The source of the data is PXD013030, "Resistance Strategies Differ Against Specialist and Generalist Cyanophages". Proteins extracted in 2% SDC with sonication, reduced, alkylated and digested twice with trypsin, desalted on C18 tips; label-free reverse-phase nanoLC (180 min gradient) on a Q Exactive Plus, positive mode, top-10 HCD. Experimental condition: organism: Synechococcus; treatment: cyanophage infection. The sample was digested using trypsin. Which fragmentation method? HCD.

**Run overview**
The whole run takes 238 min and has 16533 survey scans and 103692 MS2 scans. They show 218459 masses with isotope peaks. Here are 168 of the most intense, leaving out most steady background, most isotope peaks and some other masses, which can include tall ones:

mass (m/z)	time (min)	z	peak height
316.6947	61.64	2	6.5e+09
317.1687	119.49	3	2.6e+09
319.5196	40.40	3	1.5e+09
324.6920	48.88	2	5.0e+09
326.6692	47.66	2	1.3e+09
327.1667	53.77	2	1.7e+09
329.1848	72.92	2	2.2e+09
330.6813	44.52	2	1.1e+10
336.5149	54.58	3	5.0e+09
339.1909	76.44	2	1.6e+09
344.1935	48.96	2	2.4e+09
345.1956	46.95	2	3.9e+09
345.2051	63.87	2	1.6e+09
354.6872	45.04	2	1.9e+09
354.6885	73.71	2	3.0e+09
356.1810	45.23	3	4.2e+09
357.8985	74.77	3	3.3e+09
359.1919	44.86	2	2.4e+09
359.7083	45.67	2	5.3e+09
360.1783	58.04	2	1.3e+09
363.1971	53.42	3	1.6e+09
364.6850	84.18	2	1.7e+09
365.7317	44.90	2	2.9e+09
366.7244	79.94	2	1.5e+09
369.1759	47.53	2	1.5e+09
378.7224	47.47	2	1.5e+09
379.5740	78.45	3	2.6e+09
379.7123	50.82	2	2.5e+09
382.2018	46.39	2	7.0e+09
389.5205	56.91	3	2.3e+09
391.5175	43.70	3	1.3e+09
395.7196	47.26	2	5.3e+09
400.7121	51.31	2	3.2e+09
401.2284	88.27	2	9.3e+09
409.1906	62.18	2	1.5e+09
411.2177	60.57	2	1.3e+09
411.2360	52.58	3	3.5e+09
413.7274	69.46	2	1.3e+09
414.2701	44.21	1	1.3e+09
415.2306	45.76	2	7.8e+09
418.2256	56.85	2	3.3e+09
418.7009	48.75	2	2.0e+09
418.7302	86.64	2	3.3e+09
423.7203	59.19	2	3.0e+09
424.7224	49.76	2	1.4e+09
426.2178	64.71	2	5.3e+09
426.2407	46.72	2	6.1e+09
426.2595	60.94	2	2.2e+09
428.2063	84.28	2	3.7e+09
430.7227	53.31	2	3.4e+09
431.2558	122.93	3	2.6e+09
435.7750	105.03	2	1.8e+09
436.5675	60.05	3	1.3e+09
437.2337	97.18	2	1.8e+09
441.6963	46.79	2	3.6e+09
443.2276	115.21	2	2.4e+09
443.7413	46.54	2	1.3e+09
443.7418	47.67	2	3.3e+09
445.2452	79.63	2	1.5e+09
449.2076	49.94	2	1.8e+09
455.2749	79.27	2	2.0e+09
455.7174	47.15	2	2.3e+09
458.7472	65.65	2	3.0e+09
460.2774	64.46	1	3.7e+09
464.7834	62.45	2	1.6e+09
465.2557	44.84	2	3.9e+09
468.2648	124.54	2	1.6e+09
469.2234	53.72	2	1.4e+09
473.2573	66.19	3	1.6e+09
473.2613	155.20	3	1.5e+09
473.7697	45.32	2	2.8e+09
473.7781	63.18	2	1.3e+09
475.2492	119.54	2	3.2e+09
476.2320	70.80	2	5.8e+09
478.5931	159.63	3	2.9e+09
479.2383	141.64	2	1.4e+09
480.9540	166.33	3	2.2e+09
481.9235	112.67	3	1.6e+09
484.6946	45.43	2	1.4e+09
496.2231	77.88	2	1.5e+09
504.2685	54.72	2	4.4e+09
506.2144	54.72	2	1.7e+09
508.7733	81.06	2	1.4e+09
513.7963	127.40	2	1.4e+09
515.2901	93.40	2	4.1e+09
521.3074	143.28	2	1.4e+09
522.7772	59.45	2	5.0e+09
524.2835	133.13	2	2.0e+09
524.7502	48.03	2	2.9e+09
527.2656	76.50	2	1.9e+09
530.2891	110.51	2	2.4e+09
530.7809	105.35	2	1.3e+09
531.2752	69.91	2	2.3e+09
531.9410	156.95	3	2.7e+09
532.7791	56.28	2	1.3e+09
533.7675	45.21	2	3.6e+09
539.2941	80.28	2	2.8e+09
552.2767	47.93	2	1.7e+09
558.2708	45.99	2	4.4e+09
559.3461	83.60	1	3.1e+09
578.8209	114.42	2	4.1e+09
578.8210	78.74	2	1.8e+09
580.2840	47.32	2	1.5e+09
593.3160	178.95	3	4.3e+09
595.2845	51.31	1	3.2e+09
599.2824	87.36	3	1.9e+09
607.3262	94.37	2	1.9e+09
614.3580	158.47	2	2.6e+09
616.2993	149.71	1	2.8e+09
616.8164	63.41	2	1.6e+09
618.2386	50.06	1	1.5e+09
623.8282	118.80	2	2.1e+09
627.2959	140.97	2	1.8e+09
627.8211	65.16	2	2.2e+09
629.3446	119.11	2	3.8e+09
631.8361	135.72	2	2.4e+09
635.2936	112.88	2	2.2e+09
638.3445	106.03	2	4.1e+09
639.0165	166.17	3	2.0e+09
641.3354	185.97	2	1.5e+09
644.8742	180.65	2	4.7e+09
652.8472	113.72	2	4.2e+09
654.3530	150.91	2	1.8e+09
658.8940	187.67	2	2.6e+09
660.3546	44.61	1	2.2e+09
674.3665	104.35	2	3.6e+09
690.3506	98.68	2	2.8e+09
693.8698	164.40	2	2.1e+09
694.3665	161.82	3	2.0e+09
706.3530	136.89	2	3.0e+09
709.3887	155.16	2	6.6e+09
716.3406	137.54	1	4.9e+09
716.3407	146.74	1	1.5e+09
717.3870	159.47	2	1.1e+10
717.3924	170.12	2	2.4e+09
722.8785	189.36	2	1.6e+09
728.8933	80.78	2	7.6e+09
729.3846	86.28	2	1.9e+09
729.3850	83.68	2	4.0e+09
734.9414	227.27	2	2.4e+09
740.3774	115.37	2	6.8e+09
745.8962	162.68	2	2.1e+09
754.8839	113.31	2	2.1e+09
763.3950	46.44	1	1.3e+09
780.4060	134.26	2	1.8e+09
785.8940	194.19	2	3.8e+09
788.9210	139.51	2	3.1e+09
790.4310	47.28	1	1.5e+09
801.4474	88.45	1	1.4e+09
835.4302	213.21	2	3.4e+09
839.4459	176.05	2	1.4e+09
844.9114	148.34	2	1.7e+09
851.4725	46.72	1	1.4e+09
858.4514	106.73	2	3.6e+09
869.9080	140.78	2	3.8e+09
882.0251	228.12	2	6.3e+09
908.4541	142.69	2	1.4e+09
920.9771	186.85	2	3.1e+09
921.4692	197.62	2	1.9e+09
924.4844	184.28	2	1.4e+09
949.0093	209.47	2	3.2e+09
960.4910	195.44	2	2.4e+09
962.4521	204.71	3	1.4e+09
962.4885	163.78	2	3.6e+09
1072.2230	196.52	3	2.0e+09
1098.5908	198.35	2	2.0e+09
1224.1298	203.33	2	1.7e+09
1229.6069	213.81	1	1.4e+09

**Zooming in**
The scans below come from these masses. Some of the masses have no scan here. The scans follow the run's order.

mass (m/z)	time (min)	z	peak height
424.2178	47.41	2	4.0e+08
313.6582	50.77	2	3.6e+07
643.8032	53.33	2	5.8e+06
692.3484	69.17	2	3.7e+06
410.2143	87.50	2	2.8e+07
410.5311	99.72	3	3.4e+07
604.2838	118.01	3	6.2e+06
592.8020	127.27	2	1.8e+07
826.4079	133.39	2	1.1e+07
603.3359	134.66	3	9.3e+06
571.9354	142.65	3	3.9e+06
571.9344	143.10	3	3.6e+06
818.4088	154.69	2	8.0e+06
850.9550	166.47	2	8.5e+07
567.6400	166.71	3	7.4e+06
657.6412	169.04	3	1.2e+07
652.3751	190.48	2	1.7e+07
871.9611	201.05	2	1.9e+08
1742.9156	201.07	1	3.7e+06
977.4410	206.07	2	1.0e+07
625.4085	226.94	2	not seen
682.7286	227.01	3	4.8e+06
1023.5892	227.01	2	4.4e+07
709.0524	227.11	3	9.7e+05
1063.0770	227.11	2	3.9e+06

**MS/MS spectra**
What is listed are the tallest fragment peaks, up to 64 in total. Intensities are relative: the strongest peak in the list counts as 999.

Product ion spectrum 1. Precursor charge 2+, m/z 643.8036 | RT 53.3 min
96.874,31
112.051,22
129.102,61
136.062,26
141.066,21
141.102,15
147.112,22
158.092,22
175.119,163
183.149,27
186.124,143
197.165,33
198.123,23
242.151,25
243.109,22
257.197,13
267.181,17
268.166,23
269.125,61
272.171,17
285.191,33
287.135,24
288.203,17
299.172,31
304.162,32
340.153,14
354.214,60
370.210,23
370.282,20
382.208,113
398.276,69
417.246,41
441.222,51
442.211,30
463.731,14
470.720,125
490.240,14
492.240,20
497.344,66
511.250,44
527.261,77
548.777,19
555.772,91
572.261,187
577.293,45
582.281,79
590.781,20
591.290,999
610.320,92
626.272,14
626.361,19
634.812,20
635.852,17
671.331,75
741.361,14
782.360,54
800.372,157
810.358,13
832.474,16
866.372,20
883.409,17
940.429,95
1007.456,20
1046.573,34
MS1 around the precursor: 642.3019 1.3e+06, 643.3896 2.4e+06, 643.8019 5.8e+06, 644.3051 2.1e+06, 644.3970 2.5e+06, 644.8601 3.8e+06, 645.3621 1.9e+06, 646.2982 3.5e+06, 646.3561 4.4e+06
Marked peaks:
mz,ion
175.119,y1 +R
304.162,y2 +E
441.222,y3 +H
572.261,y4 +M
671.331,y5 +V
800.372,y6 +E
242.151,b3 +AGL
299.172,b4 +G
158.092,y1-NH3
287.135,y2-NH3
782.360,y6-H2O
Peptide: AGLGM[+57.0215]EVMHER
Match confidence: tentative, 45%
Other candidates: [+57.0215]-AGLGMEVMHER [speculative, 25%]

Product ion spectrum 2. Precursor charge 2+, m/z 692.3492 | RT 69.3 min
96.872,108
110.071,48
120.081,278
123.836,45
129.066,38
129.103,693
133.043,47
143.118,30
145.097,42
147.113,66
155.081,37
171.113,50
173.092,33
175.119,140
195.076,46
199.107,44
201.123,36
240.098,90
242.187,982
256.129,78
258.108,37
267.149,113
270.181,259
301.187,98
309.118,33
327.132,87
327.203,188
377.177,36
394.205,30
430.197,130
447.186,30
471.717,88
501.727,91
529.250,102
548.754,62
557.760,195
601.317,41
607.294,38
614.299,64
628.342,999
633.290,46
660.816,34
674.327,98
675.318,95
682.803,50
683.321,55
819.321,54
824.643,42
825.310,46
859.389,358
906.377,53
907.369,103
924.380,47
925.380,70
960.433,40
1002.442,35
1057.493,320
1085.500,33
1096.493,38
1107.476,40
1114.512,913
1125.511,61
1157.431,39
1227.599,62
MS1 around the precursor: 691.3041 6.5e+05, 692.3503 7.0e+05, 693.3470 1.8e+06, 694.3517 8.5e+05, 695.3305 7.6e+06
Marked peaks:
mz,ion
175.119,y1 +R
377.177,y3 +SD
633.290,y5 +QQ
859.389,y7 +PE
430.197,y7++
960.433,y8 +T
1057.493,y9 +P
529.250,y9++
1114.512,y10 +G
557.760,y10++
1227.599,y11 +L
614.299,y11++
270.181,b2 +[+57.0215]-VL
327.203,b3 +G
471.717,y8-H2O++
1096.493,y10-H2O
548.754,y10-H2O++
129.103,a1
242.187,a2
143.118,internal LG-CO
155.081,internal GP
171.113,internal LG
199.107,internal PT
240.098,internal EQ-H2O
256.129,internal GPT
258.108,internal EQ
Peptide: [+57.0215]-VLGPTPEQQSDR
Match confidence: fair, 65%

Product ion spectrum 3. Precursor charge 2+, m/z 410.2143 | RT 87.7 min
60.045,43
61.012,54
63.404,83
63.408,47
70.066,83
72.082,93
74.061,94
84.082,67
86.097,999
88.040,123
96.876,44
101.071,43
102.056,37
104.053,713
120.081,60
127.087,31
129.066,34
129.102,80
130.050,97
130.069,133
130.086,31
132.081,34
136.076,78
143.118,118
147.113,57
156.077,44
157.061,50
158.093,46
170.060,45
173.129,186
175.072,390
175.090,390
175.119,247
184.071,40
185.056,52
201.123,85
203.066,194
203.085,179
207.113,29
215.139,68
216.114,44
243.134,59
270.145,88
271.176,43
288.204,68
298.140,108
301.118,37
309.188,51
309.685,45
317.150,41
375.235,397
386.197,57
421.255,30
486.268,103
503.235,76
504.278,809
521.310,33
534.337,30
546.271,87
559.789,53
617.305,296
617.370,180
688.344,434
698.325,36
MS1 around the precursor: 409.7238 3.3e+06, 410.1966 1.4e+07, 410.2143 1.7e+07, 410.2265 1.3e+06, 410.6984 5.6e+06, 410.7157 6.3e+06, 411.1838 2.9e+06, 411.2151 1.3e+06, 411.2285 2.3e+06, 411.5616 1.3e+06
Marked peaks:
mz,ion
175.119,y1 +R
288.204,y2 +L
375.235,y3 +S
504.278,y4 +E
617.370,y5 +L
309.188,y5++
203.066,b2 +DS
158.093,y1-NH3
271.176,y2-NH3
486.268,y4-H2O
185.056,b2-H2O
298.140,b3-H2O
88.040,a1
175.072,a2
173.129,internal SL-CO
201.123,internal SL
215.139,internal LE-CO
243.134,internal LE
60.045,imm S
86.097,imm L/I
102.056,imm E
Peptide: DSLESLR
Match confidence: firm, 99%

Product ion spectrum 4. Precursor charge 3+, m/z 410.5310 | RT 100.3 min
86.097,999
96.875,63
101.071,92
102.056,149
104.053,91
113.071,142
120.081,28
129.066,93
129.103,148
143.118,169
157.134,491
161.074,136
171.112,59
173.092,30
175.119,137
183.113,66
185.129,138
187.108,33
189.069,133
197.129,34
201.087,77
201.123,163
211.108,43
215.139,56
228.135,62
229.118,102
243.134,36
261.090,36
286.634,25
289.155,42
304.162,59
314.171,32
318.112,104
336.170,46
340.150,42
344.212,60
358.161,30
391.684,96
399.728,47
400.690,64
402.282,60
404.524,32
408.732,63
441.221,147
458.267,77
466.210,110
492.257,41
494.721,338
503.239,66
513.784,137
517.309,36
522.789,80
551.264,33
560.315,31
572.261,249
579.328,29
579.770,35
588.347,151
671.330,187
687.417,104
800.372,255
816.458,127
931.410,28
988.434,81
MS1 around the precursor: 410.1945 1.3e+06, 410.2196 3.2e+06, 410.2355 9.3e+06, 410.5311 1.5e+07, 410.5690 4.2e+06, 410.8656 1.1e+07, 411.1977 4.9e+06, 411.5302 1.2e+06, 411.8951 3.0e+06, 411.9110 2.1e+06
Marked peaks:
mz,ion
175.119,y1 +R
304.162,y2 +E
441.221,y3 +H
572.261,y4 +M
286.634,y4++
671.330,y5 +V
336.170,y5++
800.372,y6 +E
400.690,y6++
931.410,y7 +M
466.210,y7++
988.434,y8 +G
494.721,y8++
551.264,y9++ +L
579.770,y10++ +G
129.066,b2 +AG
391.684,y6-H2O++
101.071,a2
404.524,precursor-H2O+++
143.118,internal GL-CO
161.074,internal GM-CO
171.112,internal GL
189.069,internal GM
201.123,internal EV-CO
211.108,internal EV-H2O
228.135,internal GLG
229.118,internal EV
261.090,internal ME
318.112,internal GME
86.097,imm L/I
102.056,imm E
104.053,imm M
Peptide: AGLGMEVMHER
Match confidence: firm, 99%
Another precursor seems to contribute: ALEVEVADKVR, 3+, precursor 410.24. Ions: b2 185.129, b3 314.171, y3 402.282, y4 517.309, y5 588.347, y6 687.417, y7 816.458

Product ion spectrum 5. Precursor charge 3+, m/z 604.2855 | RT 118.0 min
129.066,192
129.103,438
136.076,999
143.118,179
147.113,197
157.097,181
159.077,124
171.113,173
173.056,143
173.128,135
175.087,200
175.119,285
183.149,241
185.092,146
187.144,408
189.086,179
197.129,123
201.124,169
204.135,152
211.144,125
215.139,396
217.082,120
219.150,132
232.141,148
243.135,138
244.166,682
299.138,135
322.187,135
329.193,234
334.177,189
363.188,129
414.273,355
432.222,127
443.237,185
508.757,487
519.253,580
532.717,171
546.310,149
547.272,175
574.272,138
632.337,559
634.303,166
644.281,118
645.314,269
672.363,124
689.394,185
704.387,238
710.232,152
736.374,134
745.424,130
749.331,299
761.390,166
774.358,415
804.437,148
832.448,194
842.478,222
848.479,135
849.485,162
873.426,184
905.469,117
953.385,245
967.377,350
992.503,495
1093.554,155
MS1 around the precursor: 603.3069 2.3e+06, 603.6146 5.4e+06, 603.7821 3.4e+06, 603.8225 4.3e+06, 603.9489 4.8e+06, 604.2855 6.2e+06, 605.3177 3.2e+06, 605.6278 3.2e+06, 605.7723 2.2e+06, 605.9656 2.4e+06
Marked peaks:
mz,ion
175.119,y1 +R
232.141,y2 +G
432.222,y4 +AE
519.253,y5 +S
632.337,y6 +L
745.424,y7 +I
842.478,y8 +P
761.390,y14++
173.056,b2 +DG
967.377,b9
532.717,b10++ +P
136.076,imm Y
Peptide: DGDGSDRTYPILSAEGR selected as M+2
Match confidence: firm, 99%

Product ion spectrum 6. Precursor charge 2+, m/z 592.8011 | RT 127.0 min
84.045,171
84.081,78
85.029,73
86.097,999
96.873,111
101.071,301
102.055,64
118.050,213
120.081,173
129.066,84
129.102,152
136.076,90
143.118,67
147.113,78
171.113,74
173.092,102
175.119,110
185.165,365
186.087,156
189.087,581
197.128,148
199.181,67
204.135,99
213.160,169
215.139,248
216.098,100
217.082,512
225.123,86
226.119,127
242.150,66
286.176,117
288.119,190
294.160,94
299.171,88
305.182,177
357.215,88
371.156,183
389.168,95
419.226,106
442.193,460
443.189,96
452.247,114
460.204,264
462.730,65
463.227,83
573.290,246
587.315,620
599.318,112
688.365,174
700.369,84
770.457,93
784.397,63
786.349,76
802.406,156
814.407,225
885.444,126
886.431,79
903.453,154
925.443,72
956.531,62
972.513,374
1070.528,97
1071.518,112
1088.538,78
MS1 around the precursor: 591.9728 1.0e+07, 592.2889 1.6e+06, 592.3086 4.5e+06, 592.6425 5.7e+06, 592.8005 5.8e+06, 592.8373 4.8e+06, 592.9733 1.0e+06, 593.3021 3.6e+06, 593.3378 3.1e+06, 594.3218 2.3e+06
Marked peaks: none made
Peptide: not identified

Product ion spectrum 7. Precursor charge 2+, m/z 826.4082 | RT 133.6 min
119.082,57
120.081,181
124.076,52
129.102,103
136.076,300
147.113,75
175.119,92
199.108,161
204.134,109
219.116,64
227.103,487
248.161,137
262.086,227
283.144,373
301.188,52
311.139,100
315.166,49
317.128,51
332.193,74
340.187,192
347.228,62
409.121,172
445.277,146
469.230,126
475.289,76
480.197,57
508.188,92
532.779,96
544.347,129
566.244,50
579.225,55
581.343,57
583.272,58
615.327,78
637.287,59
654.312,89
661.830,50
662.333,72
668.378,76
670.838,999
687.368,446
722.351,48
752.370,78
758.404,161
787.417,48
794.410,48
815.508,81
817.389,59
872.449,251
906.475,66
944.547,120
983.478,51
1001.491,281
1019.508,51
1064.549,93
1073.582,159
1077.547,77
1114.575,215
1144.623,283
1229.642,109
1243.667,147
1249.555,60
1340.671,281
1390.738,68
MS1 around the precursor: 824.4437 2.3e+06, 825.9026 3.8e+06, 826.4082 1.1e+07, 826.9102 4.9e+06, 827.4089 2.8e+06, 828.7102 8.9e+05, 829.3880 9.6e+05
Marked peaks:
mz,ion
147.113,y1 +K
204.134,y2 +G
332.193,y3 +Q
445.277,y4 +L
544.347,y5 +V
815.508,y8 +SAI
944.547,y9 +E
1073.582,y10 +E
1144.623,y11 +A
1390.738,y13 +M[+15.9949]V
262.086,b2 +TC[+57.0215]
409.121,b3 +M[+15.9949]
508.188,b4 +V
579.225,b5 +A
129.102,y1-H2O
315.166,y3-NH3
480.197,a4
794.410,precursor-CH4SO++
Peptide: TC[+57.0215]M[+15.9949]VAEESAIVLQGK
Match confidence: firm, 99%

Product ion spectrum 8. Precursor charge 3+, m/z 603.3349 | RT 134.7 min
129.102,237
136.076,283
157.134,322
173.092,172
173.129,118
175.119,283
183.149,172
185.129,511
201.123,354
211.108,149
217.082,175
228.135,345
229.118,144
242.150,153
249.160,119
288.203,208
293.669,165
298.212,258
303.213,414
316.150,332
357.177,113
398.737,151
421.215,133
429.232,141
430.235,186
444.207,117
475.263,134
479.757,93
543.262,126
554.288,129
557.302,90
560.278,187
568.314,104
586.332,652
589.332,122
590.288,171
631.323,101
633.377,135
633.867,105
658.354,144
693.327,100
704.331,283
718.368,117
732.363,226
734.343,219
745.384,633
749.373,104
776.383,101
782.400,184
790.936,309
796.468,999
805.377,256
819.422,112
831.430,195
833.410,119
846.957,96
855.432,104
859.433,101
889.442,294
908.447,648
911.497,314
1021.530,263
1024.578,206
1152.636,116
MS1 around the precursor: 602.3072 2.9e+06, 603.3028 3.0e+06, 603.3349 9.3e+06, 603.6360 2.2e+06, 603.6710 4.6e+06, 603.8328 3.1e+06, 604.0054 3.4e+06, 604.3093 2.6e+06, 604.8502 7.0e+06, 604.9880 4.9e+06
Marked peaks:
mz,ion
175.119,y1 +R
303.213,y2 +K
586.332,y5 +PAD
293.669,y5++
796.468,y7 +PL
398.737,y7++
911.497,y8 +D
1024.578,y9 +I
1152.636,y10 +Q
790.936,y14++
228.135,b2 +VQ
444.207,b4 +SE
568.314,y5-H2O
211.108,b2-NH3
316.150,internal SEV
357.177,internal QID
429.232,internal SEVI
Peptide: VQSEVIQIDPLPADKR
Match confidence: firm, 99%

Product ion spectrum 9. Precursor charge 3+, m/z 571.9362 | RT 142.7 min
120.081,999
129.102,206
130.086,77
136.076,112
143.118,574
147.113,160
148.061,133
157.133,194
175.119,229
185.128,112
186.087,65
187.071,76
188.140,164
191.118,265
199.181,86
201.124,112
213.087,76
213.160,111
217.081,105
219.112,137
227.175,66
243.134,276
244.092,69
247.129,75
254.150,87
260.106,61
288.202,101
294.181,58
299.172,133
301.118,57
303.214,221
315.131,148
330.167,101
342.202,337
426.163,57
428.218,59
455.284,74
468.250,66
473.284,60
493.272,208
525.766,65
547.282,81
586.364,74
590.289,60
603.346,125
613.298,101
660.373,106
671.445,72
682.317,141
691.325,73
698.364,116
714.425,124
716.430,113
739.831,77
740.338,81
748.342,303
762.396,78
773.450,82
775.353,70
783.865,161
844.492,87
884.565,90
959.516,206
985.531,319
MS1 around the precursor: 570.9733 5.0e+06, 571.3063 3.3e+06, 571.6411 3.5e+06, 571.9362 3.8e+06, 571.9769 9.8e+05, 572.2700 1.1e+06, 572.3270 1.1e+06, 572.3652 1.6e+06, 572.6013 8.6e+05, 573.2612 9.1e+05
Marked peaks:
mz,ion
147.113,y1 +K
294.181,y2 +F
468.250,y8++
525.766,y9++ +D
590.289,y10++ +E
691.325,y11++ +W[+15.9949]
748.342,y12++ +N
783.865,y13++ +A
219.112,b2 +FA
129.102,y1-H2O
130.086,y1-NH3
682.317,y11-H2O++
739.831,y12-NH3++
191.118,a2
120.081,imm F
740.338,y12-NH3++ isotope
Peptide: FANW[+15.9949]EDGDRIEAFK
Match confidence: good, 90%

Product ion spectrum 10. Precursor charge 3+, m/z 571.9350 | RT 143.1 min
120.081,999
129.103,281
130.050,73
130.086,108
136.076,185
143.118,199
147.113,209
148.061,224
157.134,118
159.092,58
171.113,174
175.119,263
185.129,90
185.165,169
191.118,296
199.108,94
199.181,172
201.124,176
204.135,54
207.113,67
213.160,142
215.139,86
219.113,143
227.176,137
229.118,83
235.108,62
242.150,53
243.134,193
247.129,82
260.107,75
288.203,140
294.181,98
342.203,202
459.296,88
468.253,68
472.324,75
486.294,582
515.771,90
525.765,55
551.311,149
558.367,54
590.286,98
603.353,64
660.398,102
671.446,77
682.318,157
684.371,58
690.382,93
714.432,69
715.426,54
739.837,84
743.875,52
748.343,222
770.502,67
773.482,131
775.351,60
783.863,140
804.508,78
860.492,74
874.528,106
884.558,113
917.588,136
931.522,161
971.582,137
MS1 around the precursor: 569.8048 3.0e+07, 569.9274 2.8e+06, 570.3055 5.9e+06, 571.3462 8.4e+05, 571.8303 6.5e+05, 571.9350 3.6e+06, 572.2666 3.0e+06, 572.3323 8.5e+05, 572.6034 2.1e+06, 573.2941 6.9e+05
Same precursor as scan 9 and at about the same time. The peaks in common include scan 9's b2, y1, y2, y8++, y9++, y10++, y12++ and y13++.
Marked peaks:
mz,ion
147.113,y1 +K
294.181,y2 +F
468.253,y8++
525.765,y9++ +D
590.286,y10++ +E
748.343,y12++ +NW[+15.9949]
783.863,y13++ +A
219.113,b2 +FA
129.103,y1-H2O
130.086,y1-NH3
682.318,y11-H2O++
739.837,y12-NH3++
191.118,a2
120.081,imm F
159.092,imm W
Peptide: FANW[+15.9949]EDGDRIEAFK
Match confidence: fair, 75%

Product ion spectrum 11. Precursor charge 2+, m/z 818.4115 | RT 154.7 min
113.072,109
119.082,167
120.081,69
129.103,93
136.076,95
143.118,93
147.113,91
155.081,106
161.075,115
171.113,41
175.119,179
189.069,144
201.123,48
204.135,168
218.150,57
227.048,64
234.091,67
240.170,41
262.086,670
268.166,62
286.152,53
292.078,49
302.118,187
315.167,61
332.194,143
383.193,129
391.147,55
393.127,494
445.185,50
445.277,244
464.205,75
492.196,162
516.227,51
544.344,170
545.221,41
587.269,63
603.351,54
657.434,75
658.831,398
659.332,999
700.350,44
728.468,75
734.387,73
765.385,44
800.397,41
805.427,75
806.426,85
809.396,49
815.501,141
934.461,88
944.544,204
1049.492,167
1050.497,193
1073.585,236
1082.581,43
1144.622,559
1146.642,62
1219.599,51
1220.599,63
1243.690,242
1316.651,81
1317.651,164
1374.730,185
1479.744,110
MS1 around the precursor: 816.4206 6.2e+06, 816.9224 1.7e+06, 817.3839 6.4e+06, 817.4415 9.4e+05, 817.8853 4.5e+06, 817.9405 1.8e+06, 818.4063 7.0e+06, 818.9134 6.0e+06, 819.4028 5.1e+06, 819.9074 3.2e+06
Relative to scan 7, the neutral mass is about 15.99 Da lighter. Recurring here: scan 7's y2, y3, y4, y5, y8, y9, y10 and y11. Moved by the same mass: scan 7's b3 to 393.127, b4 to 492.196, y13 to 1374.730.
Marked peaks:
mz,ion
147.113,y1 +K
204.135,y2 +G
332.194,y3 +Q
445.277,y4 +L
544.344,y5 +V
657.434,y6 +I
728.468,y7 +A
815.501,y8 +S
944.544,y9 +E
1073.585,y10 +E
1144.622,y11 +A
1243.690,y12 +V
1374.730,y13 +M
262.086,b2 +TC[+57.0215]
393.127,b3 +M
492.196,b4 +V
129.103,y1-H2O
315.167,y3-NH3
545.221,b5-H2O
234.091,a2
809.396,precursor-H2O++
143.118,internal VA-CO
171.113,internal VA
292.078,internal C[+57.0215]M
391.147,internal C[+57.0215]MV
Peptide: TC[+57.0215]MVAEESAIVLQGK
Match confidence: firm, 99%

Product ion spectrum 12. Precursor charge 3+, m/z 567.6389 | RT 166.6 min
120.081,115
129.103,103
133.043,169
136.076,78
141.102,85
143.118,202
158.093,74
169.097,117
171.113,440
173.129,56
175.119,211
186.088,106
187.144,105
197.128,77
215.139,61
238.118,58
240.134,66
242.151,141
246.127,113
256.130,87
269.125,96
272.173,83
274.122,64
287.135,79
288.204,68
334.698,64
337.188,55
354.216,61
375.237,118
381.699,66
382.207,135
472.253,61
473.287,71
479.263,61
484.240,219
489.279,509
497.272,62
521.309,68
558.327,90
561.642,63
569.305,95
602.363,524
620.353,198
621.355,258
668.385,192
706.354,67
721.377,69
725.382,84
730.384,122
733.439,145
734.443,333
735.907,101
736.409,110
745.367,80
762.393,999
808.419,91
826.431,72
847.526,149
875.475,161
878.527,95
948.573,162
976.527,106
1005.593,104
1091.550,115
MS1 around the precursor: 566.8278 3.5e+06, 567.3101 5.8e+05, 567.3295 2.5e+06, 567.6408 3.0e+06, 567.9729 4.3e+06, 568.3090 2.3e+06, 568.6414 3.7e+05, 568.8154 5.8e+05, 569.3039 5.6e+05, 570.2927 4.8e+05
Marked peaks:
mz,ion
175.119,y1 +R
288.204,y2 +I
375.237,y3 +S
489.279,y4 +N
602.363,y5 +I
762.393,y6 +C[+57.0215]
381.699,y6++
875.475,y7 +L
976.527,y8 +T
1091.550,y9 +D
730.384,y13++
171.113,b2 +VA
242.151,b3 +A
497.272,b6 +PAS
725.382,b8 +LD
826.431,b9 +T
158.093,y1-NH3
472.253,y4-NH3
745.367,y6-NH3
721.377,y13-H2O++
479.263,b6-H2O
808.419,b9-H2O
143.118,a2
141.102,internal AP-CO
169.097,internal AP
187.144,internal TL-CO
197.128,internal TL-H2O
215.139,internal TL
238.118,internal PAS-H2O
240.134,internal AAP
246.127,internal LC[+57.0215]-CO
256.130,internal PAS
274.122,internal LC[+57.0215]
484.240,internal PASLD
133.043,imm C(cam)
Peptide: VAAPASLDTLC[+57.0215]INSIR
Match confidence: firm, 99%

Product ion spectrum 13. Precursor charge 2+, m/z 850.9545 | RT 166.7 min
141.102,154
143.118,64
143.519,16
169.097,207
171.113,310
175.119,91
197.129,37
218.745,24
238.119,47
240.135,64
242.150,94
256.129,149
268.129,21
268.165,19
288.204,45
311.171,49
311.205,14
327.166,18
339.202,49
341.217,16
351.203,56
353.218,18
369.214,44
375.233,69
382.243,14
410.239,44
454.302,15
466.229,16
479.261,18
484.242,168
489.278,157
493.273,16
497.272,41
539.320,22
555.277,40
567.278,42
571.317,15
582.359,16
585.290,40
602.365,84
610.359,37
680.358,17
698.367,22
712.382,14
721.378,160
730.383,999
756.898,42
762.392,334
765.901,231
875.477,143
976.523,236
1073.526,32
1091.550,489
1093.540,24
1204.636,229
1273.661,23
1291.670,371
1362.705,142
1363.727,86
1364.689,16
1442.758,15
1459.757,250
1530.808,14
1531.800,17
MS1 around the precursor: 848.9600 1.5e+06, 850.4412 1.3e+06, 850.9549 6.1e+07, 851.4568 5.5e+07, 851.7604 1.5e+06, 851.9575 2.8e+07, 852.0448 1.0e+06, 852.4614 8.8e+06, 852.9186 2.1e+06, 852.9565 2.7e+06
The same neutral mass as scan 12, in a different charge state and at about the same time. Recurring here: scan 12's y3, y4, y5, y6, y7, y8, y9 and y13++.
Marked peaks:
mz,ion
175.119,y1 +R
288.204,y2 +I
375.233,y3 +S
489.278,y4 +N
602.365,y5 +I
762.392,y6 +C[+57.0215]
875.477,y7 +L
976.523,y8 +T
1091.550,y9 +D
1204.636,y10 +L
1291.670,y11 +S
1362.705,y12 +A
1459.757,y13 +P
730.383,y13++
1530.808,y14 +A
765.901,y14++
171.113,b2 +VA
242.150,b3 +A
339.202,b4 +P
410.239,b5 +A
497.272,b6 +S
610.359,b7 +L
1273.661,y11-H2O
721.378,y13-H2O++
756.898,y14-H2O++
479.261,b6-H2O
143.118,a2
311.205,a4
382.243,a5
582.359,a7
141.102,internal AP-CO
169.097,internal AP
238.119,internal PAS-H2O
240.135,internal AAP
256.129,internal PAS
311.171,internal AAPA
327.166,internal APAS
369.214,internal PASL
484.242,internal PASLD
585.290,internal PASLDT
1531.800,y14 isotope
Peptide: VAAPASLDTLC[+57.0215]INSIR
Match confidence: firm, 99%

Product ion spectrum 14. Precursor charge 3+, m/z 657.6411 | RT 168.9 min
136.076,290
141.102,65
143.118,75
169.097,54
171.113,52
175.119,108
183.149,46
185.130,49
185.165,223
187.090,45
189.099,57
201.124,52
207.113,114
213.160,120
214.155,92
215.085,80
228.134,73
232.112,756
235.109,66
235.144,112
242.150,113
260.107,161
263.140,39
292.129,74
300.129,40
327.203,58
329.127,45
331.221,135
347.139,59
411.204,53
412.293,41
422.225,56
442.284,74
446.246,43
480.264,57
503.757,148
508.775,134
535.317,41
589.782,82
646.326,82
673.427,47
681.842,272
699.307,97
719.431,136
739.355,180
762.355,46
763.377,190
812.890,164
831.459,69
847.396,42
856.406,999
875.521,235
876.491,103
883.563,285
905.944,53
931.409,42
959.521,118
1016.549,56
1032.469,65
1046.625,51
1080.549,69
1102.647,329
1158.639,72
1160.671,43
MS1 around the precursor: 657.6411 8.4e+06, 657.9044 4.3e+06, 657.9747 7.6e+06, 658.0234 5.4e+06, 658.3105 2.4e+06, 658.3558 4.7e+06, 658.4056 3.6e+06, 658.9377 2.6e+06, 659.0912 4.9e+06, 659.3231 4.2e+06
Marked peaks:
mz,ion
175.119,y1 +R
331.221,y2 +R
446.246,y3 +D
503.757,y8++
589.782,y10++ +GD
646.326,y11++ +L
681.842,y12++ +A
739.355,y13++ +D
812.890,y14++ +F
856.406,y15++ +S
905.944,y16++ +V
260.107,b2 +C[+57.0215]V
347.139,b3 +S
762.355,y6-NH3
847.396,y15-H2O++
329.127,b3-H2O
232.112,a2
143.118,internal LG-CO
171.113,internal LG
185.130,internal AL
207.113,internal SF-CO
228.134,internal QV
235.109,internal SF
242.150,internal ALG
Peptide: C[+57.0215]VSFDALGDQVFADDRR
Match confidence: firm, 99%
Another precursor seems to contribute: VLGGLGVAIISTSK, 2+, precursor 657.90. Ions: b2 213.160, b4 327.203, y4 422.225, y7 719.431, y9 875.521, y12 1102.647

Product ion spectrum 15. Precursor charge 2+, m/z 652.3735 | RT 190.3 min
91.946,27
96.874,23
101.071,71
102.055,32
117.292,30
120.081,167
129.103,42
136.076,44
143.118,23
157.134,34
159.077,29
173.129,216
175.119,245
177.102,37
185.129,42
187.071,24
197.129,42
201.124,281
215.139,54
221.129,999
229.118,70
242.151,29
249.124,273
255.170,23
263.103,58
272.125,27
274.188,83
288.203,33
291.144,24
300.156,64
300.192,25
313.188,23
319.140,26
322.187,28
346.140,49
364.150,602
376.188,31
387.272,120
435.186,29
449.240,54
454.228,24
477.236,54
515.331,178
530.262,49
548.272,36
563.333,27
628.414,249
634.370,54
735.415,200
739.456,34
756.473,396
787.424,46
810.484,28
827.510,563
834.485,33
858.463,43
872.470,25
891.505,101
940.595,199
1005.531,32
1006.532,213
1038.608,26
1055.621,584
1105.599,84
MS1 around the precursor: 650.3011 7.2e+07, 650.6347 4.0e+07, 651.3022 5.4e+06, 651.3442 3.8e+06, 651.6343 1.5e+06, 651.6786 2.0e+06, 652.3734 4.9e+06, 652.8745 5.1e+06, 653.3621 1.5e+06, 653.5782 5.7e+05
Marked peaks:
mz,ion
175.119,y1 +R
274.188,y2 +V
387.272,y3 +L
515.331,y4 +Q
628.414,y5 +L
756.473,y6 +Q
827.510,y7 +A
940.595,y8 +L
1055.621,y9 +D
249.124,b2 +TF
364.150,b3 +D
477.236,b4 +L
548.272,b5 +A
810.484,y7-NH3
346.140,b3-H2O
530.262,b5-H2O
221.129,a2
449.240,a4
157.134,internal LA-CO
185.129,internal LA
229.118,internal DL
242.151,internal QL
263.103,internal FD
300.156,internal DLA
313.188,internal LAQ
376.188,internal FDL
101.071,imm Q
120.081,imm F
Peptide: TFDLAQLQLVR
Match confidence: firm, 99%
Another precursor seems to contribute: SLVDGVTAQLFR, 2+, precursor 653.36. Ions: b2 201.124, b3 300.192, y2 322.187, y4 563.333, y5 634.370, y6 735.415, y7 834.485, y8 891.505, y9 1006.532, y10 1105.599

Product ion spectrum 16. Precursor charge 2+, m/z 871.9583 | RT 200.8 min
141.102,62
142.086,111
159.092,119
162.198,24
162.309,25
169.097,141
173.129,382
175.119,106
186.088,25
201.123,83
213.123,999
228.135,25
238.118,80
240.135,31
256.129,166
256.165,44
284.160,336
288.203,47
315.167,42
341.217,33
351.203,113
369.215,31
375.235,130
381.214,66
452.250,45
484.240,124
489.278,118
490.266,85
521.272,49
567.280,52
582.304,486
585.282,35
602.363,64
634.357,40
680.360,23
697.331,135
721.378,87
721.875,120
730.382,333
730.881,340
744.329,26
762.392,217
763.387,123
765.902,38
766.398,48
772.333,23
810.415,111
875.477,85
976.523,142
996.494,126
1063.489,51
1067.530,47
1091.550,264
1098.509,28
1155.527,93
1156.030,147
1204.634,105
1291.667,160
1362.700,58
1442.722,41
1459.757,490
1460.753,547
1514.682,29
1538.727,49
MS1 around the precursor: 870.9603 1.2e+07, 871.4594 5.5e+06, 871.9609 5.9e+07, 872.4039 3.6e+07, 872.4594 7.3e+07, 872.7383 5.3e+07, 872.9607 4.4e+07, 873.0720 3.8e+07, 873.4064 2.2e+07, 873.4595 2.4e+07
Relative to scan 12, this peptide measures about 42.01 Da heavier. Recurring here: that scan's y3, y4, y5, y6, y7, y8, y9 and y13++. Moved by the same mass: scan 12's b2 to 213.123, b3 to 284.160.
Marked peaks:
mz,ion
175.119,y1 +R
288.203,y2 +I
375.235,y3 +S
489.278,y4 +N
602.363,y5 +I
762.392,y6 +C[+57.0215]
875.477,y7 +L
976.523,y8 +T
1091.550,y9 +D
1204.634,y10 +L
1291.667,y11 +S
1362.700,y12 +A
1459.757,y13 +P
730.382,y13++
765.902,y14++ +A
142.086,b1 +[+42.0106]-V
213.123,b2 +A
284.160,b3 +A
381.214,b4 +P
452.250,b5 +A
1442.722,y13-NH3
721.378,y13-H2O++
721.875,y13-NH3++
521.272,b6-H2O
634.357,b7-H2O
256.165,a3
141.102,internal AP-CO
169.097,internal AP
173.129,internal SL-CO
201.123,internal SL
228.135,internal IN
238.118,internal PAS-H2O
240.135,internal AAP
256.129,internal PAS
315.167,internal INS
369.215,internal PASL
484.240,internal PASLD
730.881,y13++ isotope
766.398,y14++ isotope
1460.753,y13 isotope
Peptide: [+42.0106]-VAAPASLDTLC[+57.0215]INSIR
Match confidence: firm, 99%

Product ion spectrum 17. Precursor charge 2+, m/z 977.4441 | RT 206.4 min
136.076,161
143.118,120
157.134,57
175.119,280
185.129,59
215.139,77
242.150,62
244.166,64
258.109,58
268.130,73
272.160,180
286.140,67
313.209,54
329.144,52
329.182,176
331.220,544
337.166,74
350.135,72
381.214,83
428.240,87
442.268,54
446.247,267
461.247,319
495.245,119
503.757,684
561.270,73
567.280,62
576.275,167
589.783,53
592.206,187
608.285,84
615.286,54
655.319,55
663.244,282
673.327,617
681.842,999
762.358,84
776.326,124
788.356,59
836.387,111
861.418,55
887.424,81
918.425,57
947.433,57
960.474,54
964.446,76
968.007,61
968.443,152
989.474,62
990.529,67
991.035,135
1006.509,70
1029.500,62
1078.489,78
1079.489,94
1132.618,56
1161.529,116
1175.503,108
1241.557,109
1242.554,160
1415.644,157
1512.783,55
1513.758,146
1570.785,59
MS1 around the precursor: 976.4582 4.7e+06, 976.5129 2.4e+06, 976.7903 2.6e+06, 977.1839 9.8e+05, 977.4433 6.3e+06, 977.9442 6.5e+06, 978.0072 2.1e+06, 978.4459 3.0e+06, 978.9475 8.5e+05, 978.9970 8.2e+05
Against scan 14, the neutral mass is about 17.03 Da lighter. Recurring here: scan 14's y1, y2, y3, y8++, y10++ and y12++.
Marked peaks:
mz,ion
175.119,y1 +R
331.220,y2 +R
446.247,y3 +D
561.270,y4 +D
1006.509,y8
503.757,y8++
589.783,y10++ +GD
681.842,y12++ +AL
592.206,b5
663.244,b6 +A
776.326,b7 +L
1175.503,b11
313.209,y2-H2O
428.240,y3-H2O
615.286,y5-NH3
762.358,y6-NH3
861.418,y7-NH3
989.474,y8-NH3
495.245,y8-NH3++
1161.529,y10-NH3
673.327,y12-NH3++
968.443,precursor-H2O++
157.134,internal AL-CO
185.129,internal AL
242.150,internal ALG
286.140,internal LGD
350.135,internal SFD
Peptide: C[+39.9949]VSFDALGDQVFADDRR
Match confidence: fair, 70%

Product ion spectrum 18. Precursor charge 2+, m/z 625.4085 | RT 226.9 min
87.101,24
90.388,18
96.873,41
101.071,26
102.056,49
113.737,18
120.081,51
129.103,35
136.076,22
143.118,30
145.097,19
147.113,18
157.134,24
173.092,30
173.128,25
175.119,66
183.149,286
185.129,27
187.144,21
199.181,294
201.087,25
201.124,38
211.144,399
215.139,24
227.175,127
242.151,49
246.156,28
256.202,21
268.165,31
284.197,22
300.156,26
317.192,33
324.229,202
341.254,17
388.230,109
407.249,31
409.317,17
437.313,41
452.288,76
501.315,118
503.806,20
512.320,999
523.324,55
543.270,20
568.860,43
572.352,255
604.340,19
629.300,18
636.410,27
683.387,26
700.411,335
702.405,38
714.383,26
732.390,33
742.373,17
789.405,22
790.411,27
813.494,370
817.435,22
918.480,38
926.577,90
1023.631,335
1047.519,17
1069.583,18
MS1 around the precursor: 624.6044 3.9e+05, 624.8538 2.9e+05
Marked peaks:
mz,ion
175.119,y1 +R
246.156,y2 +A
317.192,y3 +A
388.230,y4 +A
501.315,y5 +I
572.352,y6 +A
700.411,y7 +Q
813.494,y8 +L
407.249,y8++
926.577,y9 +L
1023.631,y10 +P
512.320,y10++
568.860,y11++ +L
227.175,b2 +LL
324.229,b3 +P
437.313,b4 +L
683.387,y7-NH3
503.806,y10-NH3++
199.181,a2
409.317,a4
157.134,internal AI-CO
183.149,internal LP-CO
185.129,internal AI
211.144,internal LP
242.151,internal LQ
452.288,internal PLLQ
523.324,internal PLLQA
636.410,internal PLLQAI
101.071,imm Q
Peptide: LLPLLQAIAAAR
Match confidence: good, 90%

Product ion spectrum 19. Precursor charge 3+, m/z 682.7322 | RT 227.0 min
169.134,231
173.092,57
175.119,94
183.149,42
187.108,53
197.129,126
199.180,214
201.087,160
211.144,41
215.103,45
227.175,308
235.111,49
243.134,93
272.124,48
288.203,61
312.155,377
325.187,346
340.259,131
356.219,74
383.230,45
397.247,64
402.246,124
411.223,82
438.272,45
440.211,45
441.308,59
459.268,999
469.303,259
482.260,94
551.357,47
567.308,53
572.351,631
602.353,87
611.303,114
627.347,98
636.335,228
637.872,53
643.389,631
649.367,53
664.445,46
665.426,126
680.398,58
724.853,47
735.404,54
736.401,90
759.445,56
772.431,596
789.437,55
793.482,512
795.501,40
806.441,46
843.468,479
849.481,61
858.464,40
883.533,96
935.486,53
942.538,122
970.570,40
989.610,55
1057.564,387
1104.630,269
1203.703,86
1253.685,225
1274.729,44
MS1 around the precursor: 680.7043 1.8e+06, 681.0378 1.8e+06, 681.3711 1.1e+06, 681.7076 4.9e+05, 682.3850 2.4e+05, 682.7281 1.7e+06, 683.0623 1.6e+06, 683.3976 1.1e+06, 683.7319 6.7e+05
Marked peaks:
mz,ion
175.119,y1 +R
288.203,y2 +L
402.246,y3 +N
459.268,y4 +G
572.351,y5 +I
643.389,y6 +A
772.431,y7 +E
843.468,y8 +A
942.538,y9 +V
1057.564,y10 +D
1253.685,y12 +PV
627.347,y12++
789.437,y15++ +PVQ
227.175,b2 +LL
340.259,b3 +L
469.303,b4 +E
665.426,b6 +PV
793.482,b7 +Q
989.610,b9 +PV
1104.630,b10 +D
1203.703,b11 +V
1274.729,b12 +A
199.180,a2
441.308,a4
169.134,internal PV-CO
173.092,internal AE-CO
187.108,internal VD-CO
197.129,internal PV
201.087,internal AE
215.103,internal VD
243.134,internal LE
272.124,internal AEA
312.155,internal PVD
325.187,internal PVQ
356.219,internal LLE
411.223,internal PVDV
440.211,internal QPVD
482.260,internal PVDVA
611.303,internal PVDVAE
636.335,internal PVQPVD
Peptide: LLLEPVQPVDVAEAIGNLR
Match confidence: good, 90%

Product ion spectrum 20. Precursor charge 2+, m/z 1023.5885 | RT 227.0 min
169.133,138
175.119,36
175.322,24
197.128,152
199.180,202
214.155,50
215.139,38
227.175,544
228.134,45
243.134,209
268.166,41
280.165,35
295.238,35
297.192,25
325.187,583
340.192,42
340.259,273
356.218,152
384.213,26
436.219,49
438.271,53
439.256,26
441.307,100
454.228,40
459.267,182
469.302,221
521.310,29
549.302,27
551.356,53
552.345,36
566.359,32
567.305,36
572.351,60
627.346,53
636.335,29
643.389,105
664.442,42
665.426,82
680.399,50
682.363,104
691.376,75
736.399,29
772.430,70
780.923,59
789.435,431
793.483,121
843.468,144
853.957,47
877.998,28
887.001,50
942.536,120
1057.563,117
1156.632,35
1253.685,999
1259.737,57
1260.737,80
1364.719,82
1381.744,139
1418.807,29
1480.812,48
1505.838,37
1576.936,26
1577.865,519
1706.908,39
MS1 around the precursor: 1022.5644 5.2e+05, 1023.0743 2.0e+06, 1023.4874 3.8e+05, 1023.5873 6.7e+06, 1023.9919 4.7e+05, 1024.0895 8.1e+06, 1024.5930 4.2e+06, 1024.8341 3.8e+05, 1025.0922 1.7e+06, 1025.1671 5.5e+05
The same neutral mass as scan 19, in a different charge state and at about the same time. The peaks in common include that scan's y6, y7, y8, y9, y10, y12, y12++ and y15++.
Marked peaks:
mz,ion
175.119,y1 +R
459.267,y4 +GNL
572.351,y5 +I
643.389,y6 +A
772.430,y7 +E
843.468,y8 +A
942.536,y9 +V
1057.563,y10 +D
1156.632,y11 +V
1253.685,y12 +P
627.346,y12++
1381.744,y13 +Q
691.376,y13++
1480.812,y14 +V
1577.865,y15 +P
789.435,y15++
1706.908,y16 +E
853.957,y16++
227.175,b2 +LL
340.259,b3 +L
469.302,b4 +E
566.359,b5 +P
665.426,b6 +V
793.483,b7 +Q
1364.719,y13-NH3
780.923,y15-NH3++
199.180,a2
441.307,a4
169.133,internal PV-CO
197.128,internal PV
215.139,internal LE-CO
228.134,internal VQ
243.134,internal LE
325.187,internal PVQ
356.218,internal LLE
439.256,internal LEPV
454.228,internal EPVQ
521.310,internal PVQPV
636.335,internal PVQPVD
Peptide: LLLEPVQPVDVAEAIGNLR
Match confidence: firm, 99%

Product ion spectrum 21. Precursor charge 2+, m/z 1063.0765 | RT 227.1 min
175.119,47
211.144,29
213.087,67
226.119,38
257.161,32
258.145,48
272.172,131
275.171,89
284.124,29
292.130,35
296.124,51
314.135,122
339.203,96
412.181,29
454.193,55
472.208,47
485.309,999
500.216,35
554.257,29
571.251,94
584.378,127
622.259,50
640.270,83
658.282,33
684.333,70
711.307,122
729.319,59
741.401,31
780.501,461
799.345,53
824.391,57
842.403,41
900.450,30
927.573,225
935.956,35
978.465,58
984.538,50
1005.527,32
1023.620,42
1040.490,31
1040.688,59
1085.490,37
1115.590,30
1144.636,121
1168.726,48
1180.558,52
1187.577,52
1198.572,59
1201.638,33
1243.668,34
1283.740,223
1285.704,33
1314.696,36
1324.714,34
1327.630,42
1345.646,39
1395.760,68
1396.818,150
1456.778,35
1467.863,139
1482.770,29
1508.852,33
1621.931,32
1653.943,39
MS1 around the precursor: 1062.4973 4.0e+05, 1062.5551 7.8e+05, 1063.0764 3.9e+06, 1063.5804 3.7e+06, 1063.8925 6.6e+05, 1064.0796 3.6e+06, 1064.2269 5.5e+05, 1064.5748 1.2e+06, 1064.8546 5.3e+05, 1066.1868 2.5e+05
Marked peaks:
mz,ion
275.171,y2 +QK
485.309,y4 +PI
584.378,y5 +V
780.501,y7 +PV
927.573,y8 +F
1168.726,y10 +QL
1283.740,y11 +D
1396.818,y12 +I
1467.863,y13 +A
1653.943,y14 +W
472.208,b5
658.282,b6 +W
729.319,b7 +A
842.403,b8 +I
1085.490,b10 +DQ
1198.572,b11 +L
1345.646,b12 +F
257.161,y2-H2O
258.145,y2-NH3
1023.620,y9-NH3
454.193,b5-H2O
640.270,b6-H2O
711.307,b7-H2O
824.391,b8-H2O
1180.558,b11-H2O
1327.630,b12-H2O
211.144,internal PI
213.087,internal PD
284.124,internal APD
296.124,internal PDT-H2O
314.135,internal PDT
339.203,internal PIQ
500.216,internal PDTW
571.251,internal PDTWA
684.333,internal PDTWAI
Peptide: SAPDTWAIDQLFPVVPIQK
Match confidence: firm, 99%

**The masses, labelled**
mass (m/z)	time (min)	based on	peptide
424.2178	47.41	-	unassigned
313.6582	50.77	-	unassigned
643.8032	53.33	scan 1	AGLGM[+57.0215]EVMHER (only a guess)
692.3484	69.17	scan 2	[+57.0215]-VLGPTPEQQSDR (uncertain)
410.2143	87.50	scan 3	DSLESLR
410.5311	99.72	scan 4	AGLGMEVMHER
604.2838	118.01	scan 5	DGDGSDRTYPILSAEGR selected as M+2
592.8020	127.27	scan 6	unassigned
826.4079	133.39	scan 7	TC[+57.0215]M[+15.9949]VAEESAIVLQGK
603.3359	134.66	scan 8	VQSEVIQIDPLPADKR
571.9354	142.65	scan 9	FANW[+15.9949]EDGDRIEAFK
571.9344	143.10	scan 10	FANW[+15.9949]EDGDRIEAFK (uncertain)
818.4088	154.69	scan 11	TC[+57.0215]MVAEESAIVLQGK
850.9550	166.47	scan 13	VAAPASLDTLC[+57.0215]INSIR
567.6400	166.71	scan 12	VAAPASLDTLC[+57.0215]INSIR
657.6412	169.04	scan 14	C[+57.0215]VSFDALGDQVFADDRR
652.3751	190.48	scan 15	TFDLAQLQLVR
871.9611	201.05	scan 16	[+42.0106]-VAAPASLDTLC[+57.0215]INSIR
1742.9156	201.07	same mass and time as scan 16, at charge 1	[+42.0106]-VAAPASLDTLC[+57.0215]INSIR
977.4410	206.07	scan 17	C[+39.9949]VSFDALGDQVFADDRR (uncertain)
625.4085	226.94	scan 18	LLPLLQAIAAAR
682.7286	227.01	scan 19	LLLEPVQPVDVAEAIGNLR
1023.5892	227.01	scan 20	LLLEPVQPVDVAEAIGNLR
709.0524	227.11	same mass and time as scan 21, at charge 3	SAPDTWAIDQLFPVVPIQK
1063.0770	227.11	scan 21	SAPDTWAIDQLFPVVPIQK